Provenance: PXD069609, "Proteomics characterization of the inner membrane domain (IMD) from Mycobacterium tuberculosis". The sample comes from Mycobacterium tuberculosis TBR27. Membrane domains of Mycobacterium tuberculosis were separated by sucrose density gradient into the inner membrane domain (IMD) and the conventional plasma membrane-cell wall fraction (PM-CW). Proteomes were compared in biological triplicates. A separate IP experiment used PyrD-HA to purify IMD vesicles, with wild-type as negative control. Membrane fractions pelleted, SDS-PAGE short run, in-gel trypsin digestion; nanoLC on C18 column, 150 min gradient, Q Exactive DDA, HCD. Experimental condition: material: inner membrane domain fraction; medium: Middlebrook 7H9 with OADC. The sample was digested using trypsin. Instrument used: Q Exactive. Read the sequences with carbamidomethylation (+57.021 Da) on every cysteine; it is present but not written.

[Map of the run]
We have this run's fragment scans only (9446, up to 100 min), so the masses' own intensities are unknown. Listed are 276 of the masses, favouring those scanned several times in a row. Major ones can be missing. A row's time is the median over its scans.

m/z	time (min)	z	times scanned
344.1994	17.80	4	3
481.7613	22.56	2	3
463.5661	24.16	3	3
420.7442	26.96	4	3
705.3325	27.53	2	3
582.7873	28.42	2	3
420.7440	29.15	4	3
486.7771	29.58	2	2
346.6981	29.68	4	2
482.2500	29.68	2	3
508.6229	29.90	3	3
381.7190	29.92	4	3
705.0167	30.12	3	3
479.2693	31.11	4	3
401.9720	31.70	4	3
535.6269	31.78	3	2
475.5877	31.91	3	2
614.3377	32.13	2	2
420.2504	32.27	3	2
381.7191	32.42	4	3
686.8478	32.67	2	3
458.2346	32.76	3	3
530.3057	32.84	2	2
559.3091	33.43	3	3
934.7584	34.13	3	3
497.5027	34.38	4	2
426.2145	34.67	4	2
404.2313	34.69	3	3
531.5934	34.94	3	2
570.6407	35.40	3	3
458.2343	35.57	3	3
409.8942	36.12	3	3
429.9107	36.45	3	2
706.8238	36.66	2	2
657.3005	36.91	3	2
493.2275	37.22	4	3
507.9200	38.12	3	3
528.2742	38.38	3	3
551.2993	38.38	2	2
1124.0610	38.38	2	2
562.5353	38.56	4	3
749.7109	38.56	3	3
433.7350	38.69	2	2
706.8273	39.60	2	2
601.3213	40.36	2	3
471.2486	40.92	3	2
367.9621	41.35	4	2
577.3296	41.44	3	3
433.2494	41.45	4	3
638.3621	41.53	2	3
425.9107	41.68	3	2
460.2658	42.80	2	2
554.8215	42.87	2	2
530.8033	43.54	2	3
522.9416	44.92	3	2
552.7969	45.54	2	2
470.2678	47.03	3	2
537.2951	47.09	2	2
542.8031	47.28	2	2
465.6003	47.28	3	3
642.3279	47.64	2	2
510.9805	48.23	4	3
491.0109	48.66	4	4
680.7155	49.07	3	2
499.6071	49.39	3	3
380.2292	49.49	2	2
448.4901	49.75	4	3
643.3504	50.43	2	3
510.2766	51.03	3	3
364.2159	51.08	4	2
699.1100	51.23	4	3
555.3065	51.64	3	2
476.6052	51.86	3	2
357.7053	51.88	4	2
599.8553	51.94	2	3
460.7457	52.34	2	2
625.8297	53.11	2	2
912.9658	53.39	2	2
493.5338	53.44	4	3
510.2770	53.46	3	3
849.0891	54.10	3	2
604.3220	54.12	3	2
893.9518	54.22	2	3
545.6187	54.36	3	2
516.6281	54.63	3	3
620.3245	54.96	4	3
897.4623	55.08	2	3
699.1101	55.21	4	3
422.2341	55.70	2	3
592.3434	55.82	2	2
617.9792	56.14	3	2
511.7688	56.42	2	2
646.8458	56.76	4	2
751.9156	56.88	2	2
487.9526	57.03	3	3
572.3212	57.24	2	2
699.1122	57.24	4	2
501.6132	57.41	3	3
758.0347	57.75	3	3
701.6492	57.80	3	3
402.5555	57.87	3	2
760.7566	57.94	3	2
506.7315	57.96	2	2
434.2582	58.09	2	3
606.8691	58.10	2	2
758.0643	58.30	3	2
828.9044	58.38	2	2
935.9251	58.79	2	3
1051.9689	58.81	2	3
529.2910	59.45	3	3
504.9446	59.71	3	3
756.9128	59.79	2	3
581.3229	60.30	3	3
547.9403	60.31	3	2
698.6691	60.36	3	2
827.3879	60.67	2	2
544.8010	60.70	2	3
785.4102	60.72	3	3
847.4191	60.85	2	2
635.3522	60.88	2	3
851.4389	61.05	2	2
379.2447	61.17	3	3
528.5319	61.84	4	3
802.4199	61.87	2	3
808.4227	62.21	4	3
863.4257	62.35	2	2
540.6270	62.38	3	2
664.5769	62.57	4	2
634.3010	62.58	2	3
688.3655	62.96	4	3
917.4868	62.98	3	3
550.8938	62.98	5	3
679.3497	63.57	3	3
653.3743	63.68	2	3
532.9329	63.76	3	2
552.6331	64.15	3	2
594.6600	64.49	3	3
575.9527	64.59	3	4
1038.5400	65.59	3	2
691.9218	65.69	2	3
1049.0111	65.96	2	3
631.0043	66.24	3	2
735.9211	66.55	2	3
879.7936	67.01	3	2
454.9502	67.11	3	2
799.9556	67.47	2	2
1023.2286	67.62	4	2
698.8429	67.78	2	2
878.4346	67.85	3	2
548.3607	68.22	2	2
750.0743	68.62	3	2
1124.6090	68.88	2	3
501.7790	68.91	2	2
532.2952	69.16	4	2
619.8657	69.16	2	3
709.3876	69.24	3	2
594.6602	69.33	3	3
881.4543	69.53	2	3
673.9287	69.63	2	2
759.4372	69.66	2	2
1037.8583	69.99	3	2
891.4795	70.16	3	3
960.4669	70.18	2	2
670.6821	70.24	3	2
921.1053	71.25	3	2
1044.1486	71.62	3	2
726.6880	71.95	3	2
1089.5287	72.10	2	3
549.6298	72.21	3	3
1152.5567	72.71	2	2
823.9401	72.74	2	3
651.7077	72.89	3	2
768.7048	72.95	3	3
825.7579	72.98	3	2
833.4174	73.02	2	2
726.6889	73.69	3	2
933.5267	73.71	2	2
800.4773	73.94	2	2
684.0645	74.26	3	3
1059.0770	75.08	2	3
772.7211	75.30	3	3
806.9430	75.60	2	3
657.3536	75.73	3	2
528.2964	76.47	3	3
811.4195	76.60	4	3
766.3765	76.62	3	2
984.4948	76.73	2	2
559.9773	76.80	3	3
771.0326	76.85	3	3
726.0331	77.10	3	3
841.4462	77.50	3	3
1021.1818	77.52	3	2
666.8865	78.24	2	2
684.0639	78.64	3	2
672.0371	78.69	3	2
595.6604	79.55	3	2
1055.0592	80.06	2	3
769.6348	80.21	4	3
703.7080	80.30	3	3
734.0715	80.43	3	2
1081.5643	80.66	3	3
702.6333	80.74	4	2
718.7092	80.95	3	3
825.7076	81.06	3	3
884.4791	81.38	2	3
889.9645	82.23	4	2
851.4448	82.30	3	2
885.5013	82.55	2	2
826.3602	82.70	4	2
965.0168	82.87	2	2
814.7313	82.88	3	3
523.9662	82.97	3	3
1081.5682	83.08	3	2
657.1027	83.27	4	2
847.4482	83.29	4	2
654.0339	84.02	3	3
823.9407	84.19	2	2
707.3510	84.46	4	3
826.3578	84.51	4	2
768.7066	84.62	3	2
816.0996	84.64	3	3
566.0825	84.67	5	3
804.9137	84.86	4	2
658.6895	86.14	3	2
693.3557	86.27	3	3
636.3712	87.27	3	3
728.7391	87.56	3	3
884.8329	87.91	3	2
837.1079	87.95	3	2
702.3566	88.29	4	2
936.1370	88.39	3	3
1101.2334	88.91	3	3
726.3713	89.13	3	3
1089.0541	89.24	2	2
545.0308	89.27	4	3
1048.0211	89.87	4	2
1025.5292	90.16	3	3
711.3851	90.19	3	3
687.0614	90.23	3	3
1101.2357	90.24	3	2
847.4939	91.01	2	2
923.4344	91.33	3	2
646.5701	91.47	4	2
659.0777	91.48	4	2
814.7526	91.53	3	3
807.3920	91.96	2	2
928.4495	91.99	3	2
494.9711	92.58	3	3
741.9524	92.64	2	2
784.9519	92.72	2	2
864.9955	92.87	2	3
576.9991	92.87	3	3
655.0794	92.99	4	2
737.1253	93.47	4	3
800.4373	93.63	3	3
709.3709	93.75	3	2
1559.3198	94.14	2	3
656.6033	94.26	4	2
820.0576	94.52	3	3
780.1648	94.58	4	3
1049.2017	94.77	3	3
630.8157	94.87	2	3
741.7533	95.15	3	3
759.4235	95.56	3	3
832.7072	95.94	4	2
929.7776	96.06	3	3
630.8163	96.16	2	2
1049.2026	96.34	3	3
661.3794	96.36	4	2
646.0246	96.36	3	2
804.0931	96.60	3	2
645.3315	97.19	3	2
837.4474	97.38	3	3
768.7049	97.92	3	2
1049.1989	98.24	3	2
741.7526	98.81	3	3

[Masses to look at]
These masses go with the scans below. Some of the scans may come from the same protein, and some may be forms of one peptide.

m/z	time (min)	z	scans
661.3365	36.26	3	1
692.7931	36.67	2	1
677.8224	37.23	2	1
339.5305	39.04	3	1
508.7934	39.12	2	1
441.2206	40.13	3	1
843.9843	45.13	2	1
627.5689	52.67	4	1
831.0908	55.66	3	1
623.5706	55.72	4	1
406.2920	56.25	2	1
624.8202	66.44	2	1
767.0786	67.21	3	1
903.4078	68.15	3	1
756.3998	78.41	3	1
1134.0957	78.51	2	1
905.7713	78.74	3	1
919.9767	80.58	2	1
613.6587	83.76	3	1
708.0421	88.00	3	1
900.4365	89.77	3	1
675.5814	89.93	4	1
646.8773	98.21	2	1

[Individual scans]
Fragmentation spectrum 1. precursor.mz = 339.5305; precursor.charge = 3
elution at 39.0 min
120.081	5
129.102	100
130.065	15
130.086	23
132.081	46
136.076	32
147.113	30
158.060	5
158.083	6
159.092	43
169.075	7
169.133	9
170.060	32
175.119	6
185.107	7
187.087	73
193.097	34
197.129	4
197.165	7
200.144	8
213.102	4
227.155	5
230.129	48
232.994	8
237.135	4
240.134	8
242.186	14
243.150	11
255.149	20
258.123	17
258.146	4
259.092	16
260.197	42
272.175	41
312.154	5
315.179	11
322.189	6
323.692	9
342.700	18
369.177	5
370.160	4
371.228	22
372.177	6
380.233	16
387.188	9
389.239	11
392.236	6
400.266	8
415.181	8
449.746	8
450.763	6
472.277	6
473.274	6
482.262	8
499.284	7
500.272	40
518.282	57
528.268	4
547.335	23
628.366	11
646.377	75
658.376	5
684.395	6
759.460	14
Interpreted peaks:
y1 147.113
y2 260.197
y3 389.239
y4 518.282
y5 646.377
y5(2+) 323.692
y6 759.460
y6(2+) 380.233
y7(2+) 473.274
b2 258.123
y1-H2O 129.102
y1-NH3 130.086
y2-H2O 242.186
y3-H2O 371.228
y4-H2O 500.272
y5-NH3(2+) 315.179
a2 230.129
int KE-H2O 240.134
int KE 258.146
int EE 259.092
int KEE-H2O 369.177
int EEL 372.177
int KEE 387.188
W immonium 159.092
Candidate sequences:
1. AWIKEELK	very strong
Protein: Fatty acid oxidation complex subunit alpha (fadJ, A0A045IX35)

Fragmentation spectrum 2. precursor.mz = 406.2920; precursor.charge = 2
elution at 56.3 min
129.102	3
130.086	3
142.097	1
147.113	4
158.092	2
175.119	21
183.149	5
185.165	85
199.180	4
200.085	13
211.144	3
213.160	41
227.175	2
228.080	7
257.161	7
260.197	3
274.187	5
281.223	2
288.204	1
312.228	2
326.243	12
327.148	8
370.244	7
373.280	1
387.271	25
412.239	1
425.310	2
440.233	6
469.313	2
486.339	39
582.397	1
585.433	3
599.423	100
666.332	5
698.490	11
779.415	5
Interpreted peaks:
y1 175.119
y2 274.187
y3 387.271
y4 486.339
y5 599.423
y6 698.490
b2 213.160
b3 326.243
b4 425.310
y1-NH3 158.092
y2-NH3 257.161
y3-NH3 370.244
y4-NH3 469.313
y5-NH3 582.397
a2 185.165
int VIV 312.228
Candidate sequences:
1. LVIVLVR	very strong
Protein: PGL/p-HBAD biosynthesis glycosyltransferase Rv2957 (Rv2957, P9WMX7)

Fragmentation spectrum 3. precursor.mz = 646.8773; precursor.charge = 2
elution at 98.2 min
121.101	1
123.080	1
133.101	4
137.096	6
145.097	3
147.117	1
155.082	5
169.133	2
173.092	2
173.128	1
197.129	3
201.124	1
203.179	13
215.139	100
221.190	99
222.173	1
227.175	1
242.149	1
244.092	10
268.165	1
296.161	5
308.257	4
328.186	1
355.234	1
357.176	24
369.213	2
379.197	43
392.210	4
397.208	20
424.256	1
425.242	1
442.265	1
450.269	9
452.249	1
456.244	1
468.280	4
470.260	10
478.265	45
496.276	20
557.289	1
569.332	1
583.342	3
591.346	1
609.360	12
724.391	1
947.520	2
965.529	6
Interpreted peaks:
y2 215.139
b3 296.161
b4 397.208
b5 496.276
b6 609.360
b7 724.391
b9 965.529
b4-H2O 379.197
b5-H2O 478.265
b6-H2O 591.346
b9-H2O 947.520
a2 197.129
a3 268.165
a4 369.213
a5 468.280
int AT-CO 145.097
int AT-H2O 155.082
int AT 173.092
int TV-CO 173.128
int TV 201.124
int LL 227.175
int QL 242.149
int DQ 244.092
int VID 328.186
int QLL 355.234
int IDQ 357.176
int VIDQ 456.244
int IDQL 470.260
Candidate sequences:
1. [Gln->pyro-Glu]-QLATVIDQLLPV	very strong
Protein: Protein containing von Willebrand factor type A (VWA) domain (A4S10_02547, A0A045GWJ4)

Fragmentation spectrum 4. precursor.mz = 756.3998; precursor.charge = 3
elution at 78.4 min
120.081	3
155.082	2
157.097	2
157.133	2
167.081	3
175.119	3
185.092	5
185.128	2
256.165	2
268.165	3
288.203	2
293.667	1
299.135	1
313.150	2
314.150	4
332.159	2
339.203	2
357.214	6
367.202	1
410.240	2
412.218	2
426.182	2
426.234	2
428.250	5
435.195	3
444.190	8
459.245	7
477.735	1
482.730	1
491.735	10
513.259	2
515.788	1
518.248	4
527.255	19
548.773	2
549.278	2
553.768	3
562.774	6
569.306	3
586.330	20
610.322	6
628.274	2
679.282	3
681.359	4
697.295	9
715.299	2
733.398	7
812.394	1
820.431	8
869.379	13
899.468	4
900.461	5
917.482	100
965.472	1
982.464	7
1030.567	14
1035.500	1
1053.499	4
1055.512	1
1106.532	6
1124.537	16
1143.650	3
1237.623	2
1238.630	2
Interpreted peaks:
y1 175.119
y2 288.203
y5 586.330
y5(2+) 293.667
y6 733.398
y6(2+) 367.202
y7 820.431
y8 917.482
y8(2+) 459.245
y9 1030.567
y9(2+) 515.788
y10 1143.650
b5 444.190
b7 628.274
b10 869.379
b11 982.464
b12 1053.499
b13 1124.537
b14 1237.623
y5-NH3 569.306
y8-H2O 899.468
y8-NH3 900.461
b5-H2O 426.182
b8-H2O 697.295
b12-H2O 1035.500
b13-H2O 1106.532
int PG 155.082
int PS-CO 157.097
int LA-CO 157.133
int PS-H2O 167.081
int PS 185.092
int LA 185.128
int LAA 256.165
int PGL 268.165
int PSN 299.135
int PGGT 313.150
int PSF-H2O 314.150
int PSF 332.159
int PGLA 339.203
int PGLAA 410.240
int PSNL 412.218
F immonium 120.081
b14 isotope 1238.630
Candidate sequences:
1. MPGGTPSSPGLAAILPSFPSNLR	very strong
Protein: Fatty acid oxidation complex subunit alpha (fadJ, A0A045IX35)

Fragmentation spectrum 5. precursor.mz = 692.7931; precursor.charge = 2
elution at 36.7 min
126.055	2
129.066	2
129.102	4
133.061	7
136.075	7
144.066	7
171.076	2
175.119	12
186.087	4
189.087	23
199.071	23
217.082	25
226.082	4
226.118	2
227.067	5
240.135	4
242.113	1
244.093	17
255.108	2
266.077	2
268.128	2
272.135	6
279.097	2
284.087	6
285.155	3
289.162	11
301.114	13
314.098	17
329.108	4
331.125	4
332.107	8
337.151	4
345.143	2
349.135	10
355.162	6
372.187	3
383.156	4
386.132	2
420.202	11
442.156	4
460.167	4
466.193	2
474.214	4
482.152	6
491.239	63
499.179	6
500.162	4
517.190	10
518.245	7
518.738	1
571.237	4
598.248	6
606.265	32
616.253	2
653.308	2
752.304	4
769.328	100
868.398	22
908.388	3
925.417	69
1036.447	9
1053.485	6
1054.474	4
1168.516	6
Interpreted peaks:
y1 175.119
y2 289.162
y3 420.202
y4 491.239
y5 606.265
y6 769.328
y7 868.398
y8 925.417
y9 1053.485
y10 1168.516
b2 217.082
b3 332.107
b4 460.167
b5 517.190
b6 616.253
y2-NH3 272.135
y4-NH3 474.214
y6-NH3 752.304
y8-NH3 908.388
y9-NH3 1036.447
b2-H2O 199.071
b3-H2O 314.098
b4-H2O 442.156
b5-H2O 499.179
b5-NH3 500.162
b6-H2O 598.248
a2 189.087
int QG 186.087
int DQ 244.093
int YD 279.097
int QGV 285.155
int DQG 301.114
int TDQ 345.143
Y immonium 136.075
y9 isotope 1054.474
Candidate sequences:
1. DTDQGVYDAMNR	very strong
Protein: PGL/p-HBAD biosynthesis glycosyltransferase Rv2957 (Rv2957, P9WMX7)

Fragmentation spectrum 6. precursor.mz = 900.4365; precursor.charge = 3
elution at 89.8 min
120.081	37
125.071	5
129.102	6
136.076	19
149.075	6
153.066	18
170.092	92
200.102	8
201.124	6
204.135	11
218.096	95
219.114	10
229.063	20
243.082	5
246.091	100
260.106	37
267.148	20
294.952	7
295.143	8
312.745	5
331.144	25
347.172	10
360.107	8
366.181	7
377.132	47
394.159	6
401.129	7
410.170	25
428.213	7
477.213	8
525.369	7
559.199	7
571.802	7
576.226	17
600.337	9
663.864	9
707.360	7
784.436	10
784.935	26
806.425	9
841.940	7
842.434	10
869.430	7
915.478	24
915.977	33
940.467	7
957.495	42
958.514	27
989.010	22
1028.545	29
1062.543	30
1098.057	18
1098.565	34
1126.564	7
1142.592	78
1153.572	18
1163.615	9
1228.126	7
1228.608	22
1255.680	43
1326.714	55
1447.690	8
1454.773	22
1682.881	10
Interpreted peaks:
y2 204.135
y6 600.337
y10 957.495
y11 1028.545
y12 1142.592
y12(2+) 571.802
y13 1255.680
y14 1326.714
y14(2+) 663.864
y15 1454.773
y16(2+) 784.436
y17 1682.881
y17(2+) 841.940
y18(2+) 915.478
y19(2+) 989.010
y20(2+) 1062.543
y21(2+) 1098.057
b2 246.091
b3 377.132
b5 576.226
y1-H2O 129.102
y10-NH3 940.467
y22-NH3(2+) 1153.572
b2-NH3 229.063
b3-NH3 360.107
b5-NH3 559.199
a2 218.096
int QA 200.102
int AF 219.114
int MQ 260.106
int FF-CO 267.148
int FF 295.143
int MQA 331.144
int QAF 347.172
int AFF 366.181
int FFD 410.170
int DLQA 428.213
F immonium 120.081
y17(2+) isotope 842.434
y18(2+) isotope 915.977
y10 isotope 958.514
y21(2+) isotope 1098.565
Candidate sequences:
1. NMMQAFFFDLQAINAGGSRPEGIGK	very strong
Protein: Fatty acid oxidation complex subunit alpha (fadJ, A0A045IX35)

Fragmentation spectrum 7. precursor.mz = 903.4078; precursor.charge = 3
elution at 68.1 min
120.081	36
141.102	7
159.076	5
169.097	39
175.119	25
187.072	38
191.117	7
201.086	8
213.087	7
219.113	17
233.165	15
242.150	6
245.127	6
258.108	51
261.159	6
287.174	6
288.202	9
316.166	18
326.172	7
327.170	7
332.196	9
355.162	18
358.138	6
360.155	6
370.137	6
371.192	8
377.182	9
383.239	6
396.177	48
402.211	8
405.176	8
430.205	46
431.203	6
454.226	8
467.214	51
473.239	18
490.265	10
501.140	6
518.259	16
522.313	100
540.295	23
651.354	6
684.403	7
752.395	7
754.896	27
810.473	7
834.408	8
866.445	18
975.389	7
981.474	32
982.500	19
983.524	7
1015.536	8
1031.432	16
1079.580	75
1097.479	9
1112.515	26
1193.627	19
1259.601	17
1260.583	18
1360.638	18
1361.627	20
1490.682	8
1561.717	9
Interpreted peaks:
y1 175.119
y2 288.202
y4 522.313
y5 651.354
y6 752.395
y7 866.445
y8 981.474
y9 1112.515
y11 1360.638
b2 187.072
b3 258.108
b4 405.176
b5 518.259
a2 159.076
a4 377.182
a5 490.265
int AFL 332.196
int QGGD 358.138
F immonium 120.081
y11 isotope 1361.627
Candidate sequences:
1. GEAFLLQGGDCAETFMDNTEPHIR	very strong
Protein: Phospho-2-dehydro-3-deoxyheptonate aldolase AroG (aroG, O53512)

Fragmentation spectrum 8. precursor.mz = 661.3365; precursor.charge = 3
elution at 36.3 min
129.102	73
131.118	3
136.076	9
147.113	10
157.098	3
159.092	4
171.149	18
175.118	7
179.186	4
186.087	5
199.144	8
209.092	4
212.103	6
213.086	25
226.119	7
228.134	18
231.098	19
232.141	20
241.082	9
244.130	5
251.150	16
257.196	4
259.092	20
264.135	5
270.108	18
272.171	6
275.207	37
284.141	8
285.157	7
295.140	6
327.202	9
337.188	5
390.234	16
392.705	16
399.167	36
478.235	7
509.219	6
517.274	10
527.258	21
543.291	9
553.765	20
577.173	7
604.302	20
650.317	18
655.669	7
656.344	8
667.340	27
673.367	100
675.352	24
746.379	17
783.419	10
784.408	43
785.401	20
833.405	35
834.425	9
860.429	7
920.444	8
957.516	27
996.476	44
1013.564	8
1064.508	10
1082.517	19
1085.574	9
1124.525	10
Interpreted peaks:
y1 147.113
y2 275.207
y3 390.234
y5 673.367
y5(2+) 337.188
y8 957.516
y10 1085.574
y10(2+) 543.291
b2 259.092
b11 1082.517
y1-H2O 129.102
y2-H2O 257.196
y5-NH3 656.344
y6-H2O 783.419
y6-NH3(2+) 392.705
b2-H2O 241.082
b6-H2O 667.340
b11-H2O 1064.508
a2 231.098
int GAG 186.087
int AGV 228.134
int PDG 270.108
int GVQ 285.157
int PWD 399.167
int PWDK 527.258
W immonium 159.092
Candidate sequences:
1. EELKANPDGAGVQPWDKK	strong
Protein: Fatty acid oxidation complex subunit alpha (fadJ, A0A045IX35)

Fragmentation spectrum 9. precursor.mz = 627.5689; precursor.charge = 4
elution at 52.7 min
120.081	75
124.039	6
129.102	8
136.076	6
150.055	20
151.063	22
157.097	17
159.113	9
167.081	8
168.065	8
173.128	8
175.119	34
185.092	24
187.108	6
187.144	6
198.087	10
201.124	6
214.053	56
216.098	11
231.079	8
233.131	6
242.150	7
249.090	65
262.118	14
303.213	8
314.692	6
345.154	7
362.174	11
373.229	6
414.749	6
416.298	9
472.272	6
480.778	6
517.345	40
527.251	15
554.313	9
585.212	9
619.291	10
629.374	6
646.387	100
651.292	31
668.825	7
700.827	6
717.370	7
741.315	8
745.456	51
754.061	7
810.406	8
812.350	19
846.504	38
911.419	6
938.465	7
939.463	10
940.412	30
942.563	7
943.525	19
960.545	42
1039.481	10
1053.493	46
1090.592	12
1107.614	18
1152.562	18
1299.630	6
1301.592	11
Interpreted peaks:
y1 175.119
y2 303.213
y3 416.298
y4 517.345
y5 646.387
y6 745.456
y6(2+) 373.229
y7 846.504
y8 960.545
y8(2+) 480.778
y9 1107.614
y9(2+) 554.313
b2 249.090
b3 362.174
b6 717.370
b12(2+) 651.292
b13(2+) 700.827
y5-H2O(2+) 314.692
y7-H2O(2+) 414.749
y8-NH3 943.525
y9-NH3 1090.592
b2-CH4SO 185.092
b2-H2O 231.079
int TV-CO 173.128
int NT-H2O 198.087
int TV 201.124
int NT 216.098
int IQ 242.150
int FN 262.118
int ETIK 472.272
int PEDAGD 585.212
F immonium 120.081
Candidate sequences:
1. TM[Oxidation]IQARPEDAGDVFNTVETIKR	very strong
Protein: Fatty acid oxidation complex subunit alpha (fadJ, A0A045IX35)

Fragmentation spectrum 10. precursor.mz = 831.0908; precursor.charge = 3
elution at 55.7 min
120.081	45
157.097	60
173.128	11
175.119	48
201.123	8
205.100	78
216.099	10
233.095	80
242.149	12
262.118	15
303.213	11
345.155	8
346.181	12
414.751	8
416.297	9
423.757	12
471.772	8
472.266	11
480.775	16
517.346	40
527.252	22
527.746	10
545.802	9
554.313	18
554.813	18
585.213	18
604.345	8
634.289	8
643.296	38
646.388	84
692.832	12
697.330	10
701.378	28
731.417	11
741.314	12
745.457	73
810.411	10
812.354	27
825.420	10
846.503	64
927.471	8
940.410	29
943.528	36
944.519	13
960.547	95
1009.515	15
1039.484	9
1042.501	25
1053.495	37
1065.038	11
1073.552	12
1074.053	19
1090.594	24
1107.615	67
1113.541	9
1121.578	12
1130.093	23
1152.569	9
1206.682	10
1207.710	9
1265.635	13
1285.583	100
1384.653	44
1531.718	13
Against scan 9, this peptide measures about 16.00 Da lighter. Shared peaks include scan 9's y4, y5, y6, y7, y8, y8(2+), y9 and y9(2+). Shifted by that mass, divided by the ion's charge: that scan's b2 to 233.095, b3 to 346.181, b6 to 701.378, b12(2+) to 643.296, b13(2+) to 692.832.
Interpreted peaks:
y1 175.119
y2 303.213
y3 416.297
y4 517.346
y5 646.388
y6 745.457
y7 846.503
y7(2+) 423.757
y8 960.547
y8(2+) 480.775
y9 1107.615
y9(2+) 554.313
y10 1206.682
y18(2+) 1009.515
y19(2+) 1073.552
y20(2+) 1130.093
b2 233.095
b3 346.181
b6 701.378
b8 927.471
b9 1042.501
b10 1113.541
b12 1285.583
b12(2+) 643.296
b13 1384.653
b13(2+) 692.832
b14 1531.718
y7-H2O(2+) 414.751
y8-NH3 943.528
y8-H2O(2+) 471.772
y8-NH3(2+) 472.266
y9-NH3 1090.594
y9-NH3(2+) 545.802
y19-NH3(2+) 1065.038
y20-NH3(2+) 1121.578
b12-H2O(2+) 634.289
a2 205.100
precursor-NH3(3+) 825.420
int TV-CO 173.128
int TV 201.123
int NT 216.099
int IQ 242.149
int FN 262.118
int PEDAGD 585.213
F immonium 120.081
y9(2+) isotope 554.813
y8-NH3 isotope 944.519
y19(2+) isotope 1074.053
Candidate sequences:
1. TMIQARPEDAGDVFNTVETIKR	very strong
Protein: Fatty acid oxidation complex subunit alpha (fadJ, A0A045IX35)

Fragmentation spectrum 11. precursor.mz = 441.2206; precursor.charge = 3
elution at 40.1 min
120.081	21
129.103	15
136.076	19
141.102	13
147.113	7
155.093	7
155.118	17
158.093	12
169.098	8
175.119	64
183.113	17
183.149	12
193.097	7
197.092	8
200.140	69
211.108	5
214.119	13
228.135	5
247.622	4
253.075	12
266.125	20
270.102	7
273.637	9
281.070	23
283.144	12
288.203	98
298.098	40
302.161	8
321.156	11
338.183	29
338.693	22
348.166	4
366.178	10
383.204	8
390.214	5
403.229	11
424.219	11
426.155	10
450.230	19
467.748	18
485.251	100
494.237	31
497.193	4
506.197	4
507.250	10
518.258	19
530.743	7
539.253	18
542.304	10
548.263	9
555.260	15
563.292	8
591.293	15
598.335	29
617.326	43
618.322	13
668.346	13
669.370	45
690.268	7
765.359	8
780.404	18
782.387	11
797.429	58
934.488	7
Interpreted peaks:
y1 175.119
y2 338.183
y3 485.251
y4 598.335
y5 669.370
y6 797.429
y7 934.488
y7(2+) 467.748
b2 228.135
y1-NH3 158.093
y2-NH3 321.156
y6-NH3 780.404
y8-NH3(2+) 539.253
b2-NH3 211.108
a2 200.140
int HQ 266.125
int CH-CO 270.102
int CH 298.098
int IFY 424.219
int CHQ 426.155
int CHQA 497.193
F immonium 120.081
Y immonium 136.076
Candidate sequences:
1. NICHQAIFYR	very strong
Protein: PGL/p-HBAD biosynthesis glycosyltransferase Rv2957 (Rv2957, P9WMX7)
Probably mixed in: LDHQPIVDDIR, 3+, precursor 440.90. Ions: y2 288.203, b3 366.178, y3 403.229, b4 494.237, y4 518.258, b5 591.293, y5 617.326

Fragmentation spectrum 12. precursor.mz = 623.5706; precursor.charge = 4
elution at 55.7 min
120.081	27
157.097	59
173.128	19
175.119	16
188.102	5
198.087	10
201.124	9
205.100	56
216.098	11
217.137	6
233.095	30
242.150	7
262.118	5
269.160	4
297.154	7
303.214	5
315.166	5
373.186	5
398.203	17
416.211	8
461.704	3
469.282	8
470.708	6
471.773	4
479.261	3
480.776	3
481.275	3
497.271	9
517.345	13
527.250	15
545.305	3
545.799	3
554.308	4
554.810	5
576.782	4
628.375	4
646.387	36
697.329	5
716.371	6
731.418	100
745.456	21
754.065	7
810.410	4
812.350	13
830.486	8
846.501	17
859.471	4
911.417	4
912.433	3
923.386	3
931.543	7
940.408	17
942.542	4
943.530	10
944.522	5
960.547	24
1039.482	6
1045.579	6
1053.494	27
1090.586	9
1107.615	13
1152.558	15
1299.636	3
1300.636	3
Same neutral mass as scan 10, at another charge and at about the same time. Recurring here: scan 10's y4, y5, y6, y7, y8, y8(2+), y9 and y9(2+).
Interpreted peaks:
y1 175.119
y2 303.214
y4 517.345
y5 646.387
y6 745.456
y7 846.501
y8 960.547
y8(2+) 480.776
y9 1107.615
y9(2+) 554.308
b2 233.095
y5-H2O 628.375
y8-H2O 942.542
y8-H2O(2+) 471.773
y9-NH3 1090.586
y9-H2O(2+) 545.305
y9-NH3(2+) 545.799
b11-H2O(2+) 576.782
a2 205.100
int NT-CO 188.102
int NT-H2O 198.087
int NT 216.098
int IQ 242.150
int FN 262.118
int MIQ 373.186
int IQAR 469.282
F immonium 120.081
y8(2+) isotope 481.275
y9(2+) isotope 554.810
Candidate sequences:
1. TMIQARPEDAGDVFNTVETIKR	strong
Protein: Fatty acid oxidation complex subunit alpha (fadJ, A0A045IX35)
Probably mixed in: SLNTVPFQIAR, 2+, precursor 623.35. Ions: b2 201.124, b3 315.166, b4 416.211, y6 731.418, y7 830.486, y8 931.543, y9 1045.579

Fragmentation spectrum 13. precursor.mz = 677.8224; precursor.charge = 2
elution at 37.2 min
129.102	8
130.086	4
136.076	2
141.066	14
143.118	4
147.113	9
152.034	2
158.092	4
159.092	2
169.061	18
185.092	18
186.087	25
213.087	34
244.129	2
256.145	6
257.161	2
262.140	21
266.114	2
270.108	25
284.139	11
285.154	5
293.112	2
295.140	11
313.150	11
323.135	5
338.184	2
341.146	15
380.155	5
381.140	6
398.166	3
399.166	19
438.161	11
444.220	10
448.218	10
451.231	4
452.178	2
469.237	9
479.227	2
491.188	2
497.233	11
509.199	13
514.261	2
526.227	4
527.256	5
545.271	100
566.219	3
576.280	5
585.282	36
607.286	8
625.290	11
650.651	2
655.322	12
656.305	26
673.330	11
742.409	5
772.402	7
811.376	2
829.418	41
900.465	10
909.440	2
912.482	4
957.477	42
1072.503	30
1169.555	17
Interpreted peaks:
y1 147.113
y2 262.140
y3 448.218
y4 545.271
y5 673.330
y6 772.402
y7 829.418
y9 957.477
y10 1072.503
y11 1169.555
y11(2+) 585.282
b2 186.087
b4 398.166
b6 526.227
y1-H2O 129.102
y1-NH3 130.086
y2-H2O 244.129
y4-H2O 527.256
y5-H2O 655.322
y5-NH3 656.305
y11-H2O(2+) 576.280
b2-NH3 169.061
b3-NH3 266.114
b4-H2O 380.155
b4-NH3 381.140
b5-NH3 438.161
b6-NH3 509.199
b7-NH3 566.219
a2 158.092
int PD-CO 185.092
int PD 213.087
int PW-CO 256.145
int PDG 270.108
int PW 284.139
int GVQ 285.154
int PDGA 341.146
int PWD 399.166
int PDGAGV 497.233
W immonium 159.092
Candidate sequences:
1. ANPDGAGVQPWDK	very strong
Protein: Fatty acid oxidation complex subunit alpha (fadJ, A0A045IX35)

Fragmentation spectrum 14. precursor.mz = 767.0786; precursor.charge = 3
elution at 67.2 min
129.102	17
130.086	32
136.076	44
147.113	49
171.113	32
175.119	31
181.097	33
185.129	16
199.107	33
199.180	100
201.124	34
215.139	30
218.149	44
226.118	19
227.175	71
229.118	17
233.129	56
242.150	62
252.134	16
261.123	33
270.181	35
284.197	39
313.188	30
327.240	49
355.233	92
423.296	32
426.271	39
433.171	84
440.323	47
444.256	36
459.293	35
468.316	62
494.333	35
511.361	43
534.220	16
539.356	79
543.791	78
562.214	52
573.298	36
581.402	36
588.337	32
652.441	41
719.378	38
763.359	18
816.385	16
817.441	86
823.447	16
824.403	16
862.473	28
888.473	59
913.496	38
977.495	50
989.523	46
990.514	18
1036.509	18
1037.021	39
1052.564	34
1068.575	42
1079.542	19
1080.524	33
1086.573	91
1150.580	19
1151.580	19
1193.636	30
Interpreted peaks:
y1 147.113
y2 218.149
y4 459.293
y5 588.337
y7 817.441
y8 888.473
y9 989.523
y10 1086.573
y10(2+) 543.791
y15(2+) 824.403
y20(2+) 1037.021
b2 227.175
b4 355.233
b5 468.316
b6 581.402
b7 652.441
y1-H2O 129.102
y1-NH3 130.086
y2-NH3 201.124
y10-H2O 1068.575
a2 199.180
a4 327.240
a5 440.323
int GL 171.113
int PT-H2O 181.097
int LA 185.129
int PT 199.107
int PY-CO 233.129
int QI 242.150
int PY 261.123
int GLL 284.197
int QIA 313.188
int PYGD 433.171
int PYGDE 562.214
Y immonium 136.076
y9 isotope 990.514
Candidate sequences:
1. LLAGLLAPYGDEPTATQEQIAK	very strong
Protein: Protein containing von Willebrand factor type A (VWA) domain (A4S10_02547, A0A045GWJ4)

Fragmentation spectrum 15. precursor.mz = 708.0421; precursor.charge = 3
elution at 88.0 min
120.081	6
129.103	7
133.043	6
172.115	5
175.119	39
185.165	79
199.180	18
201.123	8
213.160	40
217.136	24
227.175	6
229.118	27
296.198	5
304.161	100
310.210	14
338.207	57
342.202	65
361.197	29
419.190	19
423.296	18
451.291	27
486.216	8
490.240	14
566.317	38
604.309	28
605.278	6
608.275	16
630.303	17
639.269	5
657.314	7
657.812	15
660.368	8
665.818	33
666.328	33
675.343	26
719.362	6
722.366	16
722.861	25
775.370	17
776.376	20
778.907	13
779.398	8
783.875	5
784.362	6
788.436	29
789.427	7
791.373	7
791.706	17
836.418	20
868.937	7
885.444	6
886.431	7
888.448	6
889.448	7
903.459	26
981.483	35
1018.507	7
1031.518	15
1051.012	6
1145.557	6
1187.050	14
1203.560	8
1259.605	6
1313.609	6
Interpreted peaks:
y1 175.119
y2 304.161
y3 419.190
y5 604.309
y6 675.343
y7 788.436
y8 903.459
y9 1031.518
y10 1145.557
y11 1259.605
y11(2+) 630.303
y12(2+) 665.818
y13(2+) 722.366
y14(2+) 778.907
y15(2+) 836.418
b3 338.207
b4 451.291
b5 566.317
y8-H2O 885.444
y8-NH3 886.431
y12-NH3 1313.609
a3 310.210
a4 423.296
int LL-CO 199.180
int LD-CO 201.123
int LL 227.175
int LD 229.118
int LLD 342.202
y12(2+) isotope 666.328
y13(2+) isotope 722.861
y14(2+) isotope 779.398
y7 isotope 789.427
Candidate sequences:
1. [Gln->pyro-Glu]-QLLLDLLANNQDLAGKDER	very strong
Protein: Protein containing von Willebrand factor type A (VWA) domain (A4S10_02547, A0A045GWJ4)

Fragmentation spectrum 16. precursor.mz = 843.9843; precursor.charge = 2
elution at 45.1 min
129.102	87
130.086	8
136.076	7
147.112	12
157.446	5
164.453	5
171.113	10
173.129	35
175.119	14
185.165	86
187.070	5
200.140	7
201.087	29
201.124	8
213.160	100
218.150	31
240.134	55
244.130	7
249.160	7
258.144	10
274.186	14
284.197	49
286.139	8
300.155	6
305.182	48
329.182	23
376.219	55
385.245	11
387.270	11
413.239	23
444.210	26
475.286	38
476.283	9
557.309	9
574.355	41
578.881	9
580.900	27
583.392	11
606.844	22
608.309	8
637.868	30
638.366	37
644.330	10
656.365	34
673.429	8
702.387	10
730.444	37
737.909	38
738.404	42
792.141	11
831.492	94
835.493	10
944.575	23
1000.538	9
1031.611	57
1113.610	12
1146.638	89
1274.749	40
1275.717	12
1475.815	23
Interpreted peaks:
y1 147.112
y2 218.150
y3 305.182
y4 376.219
y5 475.286
y6 574.355
y7 673.429
y8 730.444
y9 831.492
y10 944.575
y11 1031.611
y12 1146.638
y13(2+) 637.868
y14(2+) 702.387
y15(2+) 737.909
b2 213.160
b3 284.197
b4 413.239
b6 656.365
b11 1113.610
b11(2+) 557.309
b12(2+) 606.844
y1-H2O 129.102
y1-NH3 130.086
y2-H2O 200.140
y2-NH3 201.124
a2 185.165
a4 385.245
int VA 171.113
int AE 201.087
int EK-H2O 240.134
int KD 244.130
int EK 258.144
int VAE 300.155
int AEK 329.182
int AEKD 444.210
y5 isotope 476.283
y13(2+) isotope 638.366
y15(2+) isotope 738.404
Candidate sequences:
1. LVAEKDSITGVVVASAK	very strong
Protein: Fatty acid oxidation complex subunit alpha (fadJ, A0A045IX35)

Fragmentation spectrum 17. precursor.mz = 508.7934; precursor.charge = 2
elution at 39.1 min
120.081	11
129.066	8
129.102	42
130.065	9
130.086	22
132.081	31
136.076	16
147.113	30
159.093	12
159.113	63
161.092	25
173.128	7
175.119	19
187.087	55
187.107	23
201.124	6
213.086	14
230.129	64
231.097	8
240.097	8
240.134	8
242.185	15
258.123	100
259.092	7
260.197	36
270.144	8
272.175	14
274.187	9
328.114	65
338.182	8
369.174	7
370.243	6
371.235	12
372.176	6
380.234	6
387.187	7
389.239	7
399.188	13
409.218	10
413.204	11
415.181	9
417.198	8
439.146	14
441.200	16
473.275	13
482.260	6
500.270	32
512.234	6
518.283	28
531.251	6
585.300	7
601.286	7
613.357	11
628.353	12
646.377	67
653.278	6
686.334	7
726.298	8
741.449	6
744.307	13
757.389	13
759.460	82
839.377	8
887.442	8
Same neutral mass as scan 1, in a different charge state and at about the same time. Recurring here: scan 1's y1, y2, y3, y4, y5, y6, y6(2+) and y7(2+).
Interpreted peaks:
y1 147.113
y2 260.197
y3 389.239
y4 518.283
y5 646.377
y6 759.460
y6(2+) 380.234
y7(2+) 473.275
b2 258.123
b6 757.389
y1-H2O 129.102
y1-NH3 130.086
y2-H2O 242.185
y3-H2O 371.235
y4-H2O 500.270
y6-H2O 741.449
a2 230.129
int EE-CO 231.097
int EE 259.092
int KEE-H2O 369.174
int EEL 372.176
int KEE 387.187
W immonium 159.093
Candidate sequences:
1. AWIKEELK	very strong
Protein: Fatty acid oxidation complex subunit alpha (fadJ, A0A045IX35)

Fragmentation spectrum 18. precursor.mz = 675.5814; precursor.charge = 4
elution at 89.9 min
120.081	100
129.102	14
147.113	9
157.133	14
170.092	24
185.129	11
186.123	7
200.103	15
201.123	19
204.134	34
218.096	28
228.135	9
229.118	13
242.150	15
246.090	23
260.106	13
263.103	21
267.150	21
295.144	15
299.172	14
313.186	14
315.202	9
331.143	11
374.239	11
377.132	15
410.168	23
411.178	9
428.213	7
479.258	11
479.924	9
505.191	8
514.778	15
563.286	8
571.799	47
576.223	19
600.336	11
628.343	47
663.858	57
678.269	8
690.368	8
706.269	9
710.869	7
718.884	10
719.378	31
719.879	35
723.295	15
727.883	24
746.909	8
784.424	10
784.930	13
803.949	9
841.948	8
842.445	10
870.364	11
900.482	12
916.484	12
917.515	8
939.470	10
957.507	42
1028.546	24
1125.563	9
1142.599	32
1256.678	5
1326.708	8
The same neutral mass as scan 6, at another charge and at about the same time. The peaks in common include that scan's y10, y11, y12, y12(2+), y14, y14(2+), y16(2+) and y17(2+).
Interpreted peaks:
y1 147.113
y2 204.134
y4 374.239
y6 600.336
y9 900.482
y10 957.507
y10(2+) 479.258
y11 1028.546
y11(2+) 514.778
y12 1142.599
y12(2+) 571.799
y13(2+) 628.343
y14 1326.708
y14(2+) 663.858
y15(2+) 727.883
y16(2+) 784.424
y17(2+) 841.948
b2 246.090
b3 377.132
b4 505.191
b5 576.223
b6 723.295
b7 870.364
y1-H2O 129.102
y2-H2O 186.123
y12-NH3 1125.563
y12-NH3(2+) 563.286
y15-H2O(2+) 718.884
y15-NH3(2+) 719.378
b6-NH3 706.269
a2 218.096
int AI-CO 157.133
int AI 185.129
int QA 200.103
int DL-CO 201.123
int IN 228.135
int DL 229.118
int LQ 242.150
int MQ 260.106
int FD 263.103
int FF-CO 267.150
int FF 295.144
int AIN 299.172
int LQA 313.186
int MQA 331.143
int FFD 410.168
int DLQA 428.213
F immonium 120.081
int FFD isotope 411.178
y15-NH3(2+) isotope 719.879
y16(2+) isotope 784.930
y17(2+) isotope 842.445
Candidate sequences:
1. NMMQAFFFDLQAINAGGSRPEGIGK	very strong
Protein: Fatty acid oxidation complex subunit alpha (fadJ, A0A045IX35)

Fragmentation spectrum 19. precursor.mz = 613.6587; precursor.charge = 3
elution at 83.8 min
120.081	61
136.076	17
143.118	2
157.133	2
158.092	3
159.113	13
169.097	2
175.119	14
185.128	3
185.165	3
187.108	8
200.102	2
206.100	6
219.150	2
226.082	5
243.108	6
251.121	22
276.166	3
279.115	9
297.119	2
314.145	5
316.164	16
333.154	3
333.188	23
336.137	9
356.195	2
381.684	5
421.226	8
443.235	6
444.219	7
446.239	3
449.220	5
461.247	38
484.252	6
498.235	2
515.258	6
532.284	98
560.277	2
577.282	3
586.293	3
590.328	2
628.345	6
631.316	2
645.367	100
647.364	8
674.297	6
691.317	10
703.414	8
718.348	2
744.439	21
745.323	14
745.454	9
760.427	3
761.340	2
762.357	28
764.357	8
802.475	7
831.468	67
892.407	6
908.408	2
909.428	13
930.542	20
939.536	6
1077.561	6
Interpreted peaks:
y1 175.119
y2 276.166
y3 333.188
y4 461.247
y5 532.284
y6 645.367
y7 744.439
y8 831.468
y9 930.542
b2 279.115
b3 336.137
b4 449.220
b5 577.282
b6 691.317
b7 762.357
b8 909.428
y1-NH3 158.092
y3-NH3 316.164
y4-H2O 443.235
y4-NH3 444.219
y5-NH3 515.258
y6-NH3 628.345
b6-NH3 674.297
b8-NH3 892.407
a2 251.121
a4 421.226
int LA-CO 157.133
int VS-CO 159.113
int VS-H2O 169.097
int LA 185.128
int VS 187.108
int AQ 200.102
int QN 243.108
int QNA 314.145
int NAF 333.154
int IQN 356.195
int FGIQ 446.239
F immonium 120.081
y7 isotope 745.454
Candidate sequences:
1. MFGIQNAFVSVLAQGTR	very strong
Protein: Fatty acid oxidation complex subunit alpha (fadJ, A0A045IX35)
Probably mixed in: KEIFELYGYTAVVHVLSASGIR, 4+, precursor 613.84. Ions: y6 590.328, y7 703.414, b6 760.427, y8 802.475, y9 939.536

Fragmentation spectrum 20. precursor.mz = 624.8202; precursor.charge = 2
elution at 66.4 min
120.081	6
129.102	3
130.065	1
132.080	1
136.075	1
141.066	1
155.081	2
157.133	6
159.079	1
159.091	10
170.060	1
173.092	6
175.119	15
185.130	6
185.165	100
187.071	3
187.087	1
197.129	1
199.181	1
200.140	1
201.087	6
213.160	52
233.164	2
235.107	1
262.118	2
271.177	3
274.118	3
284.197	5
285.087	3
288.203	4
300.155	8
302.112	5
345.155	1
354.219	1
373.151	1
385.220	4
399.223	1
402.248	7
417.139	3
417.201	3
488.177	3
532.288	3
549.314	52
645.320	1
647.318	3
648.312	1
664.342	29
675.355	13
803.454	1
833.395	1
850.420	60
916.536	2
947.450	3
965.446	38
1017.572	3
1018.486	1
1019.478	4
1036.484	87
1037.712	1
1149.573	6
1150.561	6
Interpreted peaks:
y1 175.119
y2 288.203
y3 402.248
y4 549.314
y5 664.342
y6 850.420
y7 965.446
y8 1036.484
y9 1149.573
b2 213.160
b3 284.197
b4 399.223
y2-NH3 271.177
y3-NH3 385.220
y4-NH3 532.288
y5-NH3 647.318
y6-NH3 833.395
y6-NH3(2+) 417.201
a2 185.165
int LA-CO 157.133
int AD-CO 159.079
int LA 185.130
int AD 187.071
int FN 262.118
int DW-CO 274.118
int LAD 300.155
int DW 302.112
int ADW 373.151
int DWD 417.139
int ADWD 488.177
F immonium 120.081
W immonium 159.091
y5-NH3 isotope 648.312
y9 isotope 1150.561
Candidate sequences:
1. VLADWDFNIR	very strong
Protein: PGL/p-HBAD biosynthesis glycosyltransferase Rv2957 (Rv2957, P9WMX7)

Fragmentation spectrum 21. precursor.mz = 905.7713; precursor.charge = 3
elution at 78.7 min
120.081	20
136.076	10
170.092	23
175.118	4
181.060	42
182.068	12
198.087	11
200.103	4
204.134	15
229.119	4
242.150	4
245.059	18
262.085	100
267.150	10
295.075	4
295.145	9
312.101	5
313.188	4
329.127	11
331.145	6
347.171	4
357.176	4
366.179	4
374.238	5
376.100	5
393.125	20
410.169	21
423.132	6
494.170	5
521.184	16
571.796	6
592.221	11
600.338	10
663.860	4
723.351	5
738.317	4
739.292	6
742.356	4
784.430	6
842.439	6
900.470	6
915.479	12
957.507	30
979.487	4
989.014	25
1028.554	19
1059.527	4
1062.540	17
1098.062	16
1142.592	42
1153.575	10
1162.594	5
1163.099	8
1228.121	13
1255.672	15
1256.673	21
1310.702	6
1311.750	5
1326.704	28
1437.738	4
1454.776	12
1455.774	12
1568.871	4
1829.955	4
Compared with scan 18, this peptide measures about 16.00 Da heavier. Recurring here: scan 18's y6, y10, y11, y12, y12(2+), y14, y14(2+) and y16(2+). Moved by the same mass: scan 18's b2 to 262.085, b3 to 393.125, b4 to 521.184, b5 to 592.221, b6 to 739.292.
Interpreted peaks:
y2 204.134
y4 374.238
y6 600.338
y10 957.507
y11 1028.554
y12 1142.592
y12(2+) 571.796
y13 1255.672
y14 1326.704
y14(2+) 663.860
y15 1454.776
y16(2+) 784.430
y18 1829.955
y18(2+) 915.479
y19(2+) 989.014
y20(2+) 1062.540
y21(2+) 1098.062
b2 262.085
b3 393.125
b4 521.184
b5 592.221
b6 739.292
y15-NH3 1437.738
y22-NH3(2+) 1153.575
b2-CH4SO 198.087
b2-NH3 245.059
b3-CH4SO 329.127
b3-NH3 376.100
int QA 200.103
int DL 229.119
int LQ 242.150
int FF-CO 267.150
int FF 295.145
int LQA 313.188
int MQA 331.145
int QAF 347.171
int DLQ 357.176
int AFF 366.179
int FFD 410.169
F immonium 120.081
y13 isotope 1256.673
y15 isotope 1455.774
Candidate sequences:
1. NM[Oxidation]MQAFFFDLQAINAGGSRPEGIGK	very strong
Protein: Fatty acid oxidation complex subunit alpha (fadJ, A0A045IX35)

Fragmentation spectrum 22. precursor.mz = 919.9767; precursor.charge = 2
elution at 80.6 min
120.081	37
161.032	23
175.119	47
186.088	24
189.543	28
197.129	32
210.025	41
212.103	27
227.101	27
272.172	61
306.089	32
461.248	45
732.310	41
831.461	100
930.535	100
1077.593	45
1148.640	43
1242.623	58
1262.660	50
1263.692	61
Same neutral mass as scan 19, at another charge, but 3 min earlier. Recurring here: that scan's y1, y4, y8 and y9.
Interpreted peaks:
y1 175.119
y4 461.248
y8 831.461
y9 930.535
y10 1077.593
y11 1148.640
y12 1262.660
int NA 186.088
F immonium 120.081
Candidate sequences:
1. MFGIQNAFVSVLAQGTR	strong
Protein: Fatty acid oxidation complex subunit alpha (fadJ, A0A045IX35)

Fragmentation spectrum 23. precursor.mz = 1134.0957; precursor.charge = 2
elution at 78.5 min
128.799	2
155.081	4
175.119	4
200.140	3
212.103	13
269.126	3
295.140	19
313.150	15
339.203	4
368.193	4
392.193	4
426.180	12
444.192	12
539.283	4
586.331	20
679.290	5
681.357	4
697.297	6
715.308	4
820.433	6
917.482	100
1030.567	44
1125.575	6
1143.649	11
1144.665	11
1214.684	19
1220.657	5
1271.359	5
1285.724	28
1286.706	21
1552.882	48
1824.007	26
Same neutral mass as scan 4, at another charge and at about the same time. Recurring here: that scan's b5, y1, y5, y7, y8, y9 and y10.
Interpreted peaks:
y1 175.119
y5 586.331
y7 820.433
y8 917.482
y9 1030.567
y10 1143.649
y11 1214.684
y12 1285.724
y15 1552.882
y18 1824.007
b5 444.192
b8 715.308
b5-H2O 426.180
b8-H2O 697.297
precursor-NH3(2+) 1125.575
int PG 155.081
int PGG 212.103
int PGGT 313.150
int PGLA 339.203
int PSSPGL 539.283
y10 isotope 1144.665
y12 isotope 1286.706
Candidate sequences:
1. MPGGTPSSPGLAAILPSFPSNLR	strong
Protein: Fatty acid oxidation complex subunit alpha (fadJ, A0A045IX35)

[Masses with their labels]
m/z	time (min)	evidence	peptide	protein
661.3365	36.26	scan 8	EELKANPDGAGVQPWDKK	fadJ
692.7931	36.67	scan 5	DTDQGVYDAMNR	Rv2957
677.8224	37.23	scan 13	ANPDGAGVQPWDK	fadJ
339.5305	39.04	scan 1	AWIKEELK	fadJ
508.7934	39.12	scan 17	AWIKEELK	fadJ
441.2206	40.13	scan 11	NICHQAIFYR	Rv2957
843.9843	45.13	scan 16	LVAEKDSITGVVVASAK	fadJ
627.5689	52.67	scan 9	TM[Oxidation]IQARPEDAGDVFNTVETIKR	fadJ
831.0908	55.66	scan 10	TMIQARPEDAGDVFNTVETIKR	fadJ
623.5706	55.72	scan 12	TMIQARPEDAGDVFNTVETIKR	fadJ
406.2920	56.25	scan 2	LVIVLVR	Rv2957
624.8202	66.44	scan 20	VLADWDFNIR	Rv2957
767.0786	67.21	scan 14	LLAGLLAPYGDEPTATQEQIAK	Protein containing von Willebrand factor type A (VWA) domain (A0A045GWJ4)
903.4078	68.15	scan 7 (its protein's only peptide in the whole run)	GEAFLLQGGDCAETFMDNTEPHIR	aroG (rests on one peptide)
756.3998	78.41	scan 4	MPGGTPSSPGLAAILPSFPSNLR	fadJ
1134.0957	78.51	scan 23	MPGGTPSSPGLAAILPSFPSNLR	fadJ
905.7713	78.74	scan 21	NM[Oxidation]MQAFFFDLQAINAGGSRPEGIGK	fadJ
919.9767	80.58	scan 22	MFGIQNAFVSVLAQGTR	fadJ
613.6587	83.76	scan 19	MFGIQNAFVSVLAQGTR	fadJ
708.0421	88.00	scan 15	[Gln->pyro-Glu]-QLLLDLLANNQDLAGKDER	Protein containing von Willebrand factor type A (VWA) domain (A0A045GWJ4)
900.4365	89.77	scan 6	NMMQAFFFDLQAINAGGSRPEGIGK	fadJ
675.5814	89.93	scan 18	NMMQAFFFDLQAINAGGSRPEGIGK	fadJ
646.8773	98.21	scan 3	[Gln->pyro-Glu]-QLATVIDQLLPV	Protein containing von Willebrand factor type A (VWA) domain (A0A045GWJ4)

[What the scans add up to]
- Scans 1, 4, 6, 8, 9, 10, 12, 13, 16, 17, 18, 19, 21, 22 and 23: 8 peptides of Fatty acid oxidation complex subunit alpha (fadJ, A0A045IX35). These scans cover residues 45-61, 72-93, 159-175, 203-224, 228-250 and 298-322 of its 720 residues.
- Scans 2, 5, 11 and 20: 4 peptides of PGL/p-HBAD biosynthesis glycosyltransferase Rv2957 (Rv2957, P9WMX7). These scans cover residues 67-78, 146-155, 171-180 and 228-234 of its 256 residues.
- Scans 3, 14 and 15: 3 peptides of Protein containing von Willebrand factor type A (VWA) domain (A4S10_02547, A0A045GWJ4). These scans cover residues 116-134, 175-196 and 469-480 of its 480 residues.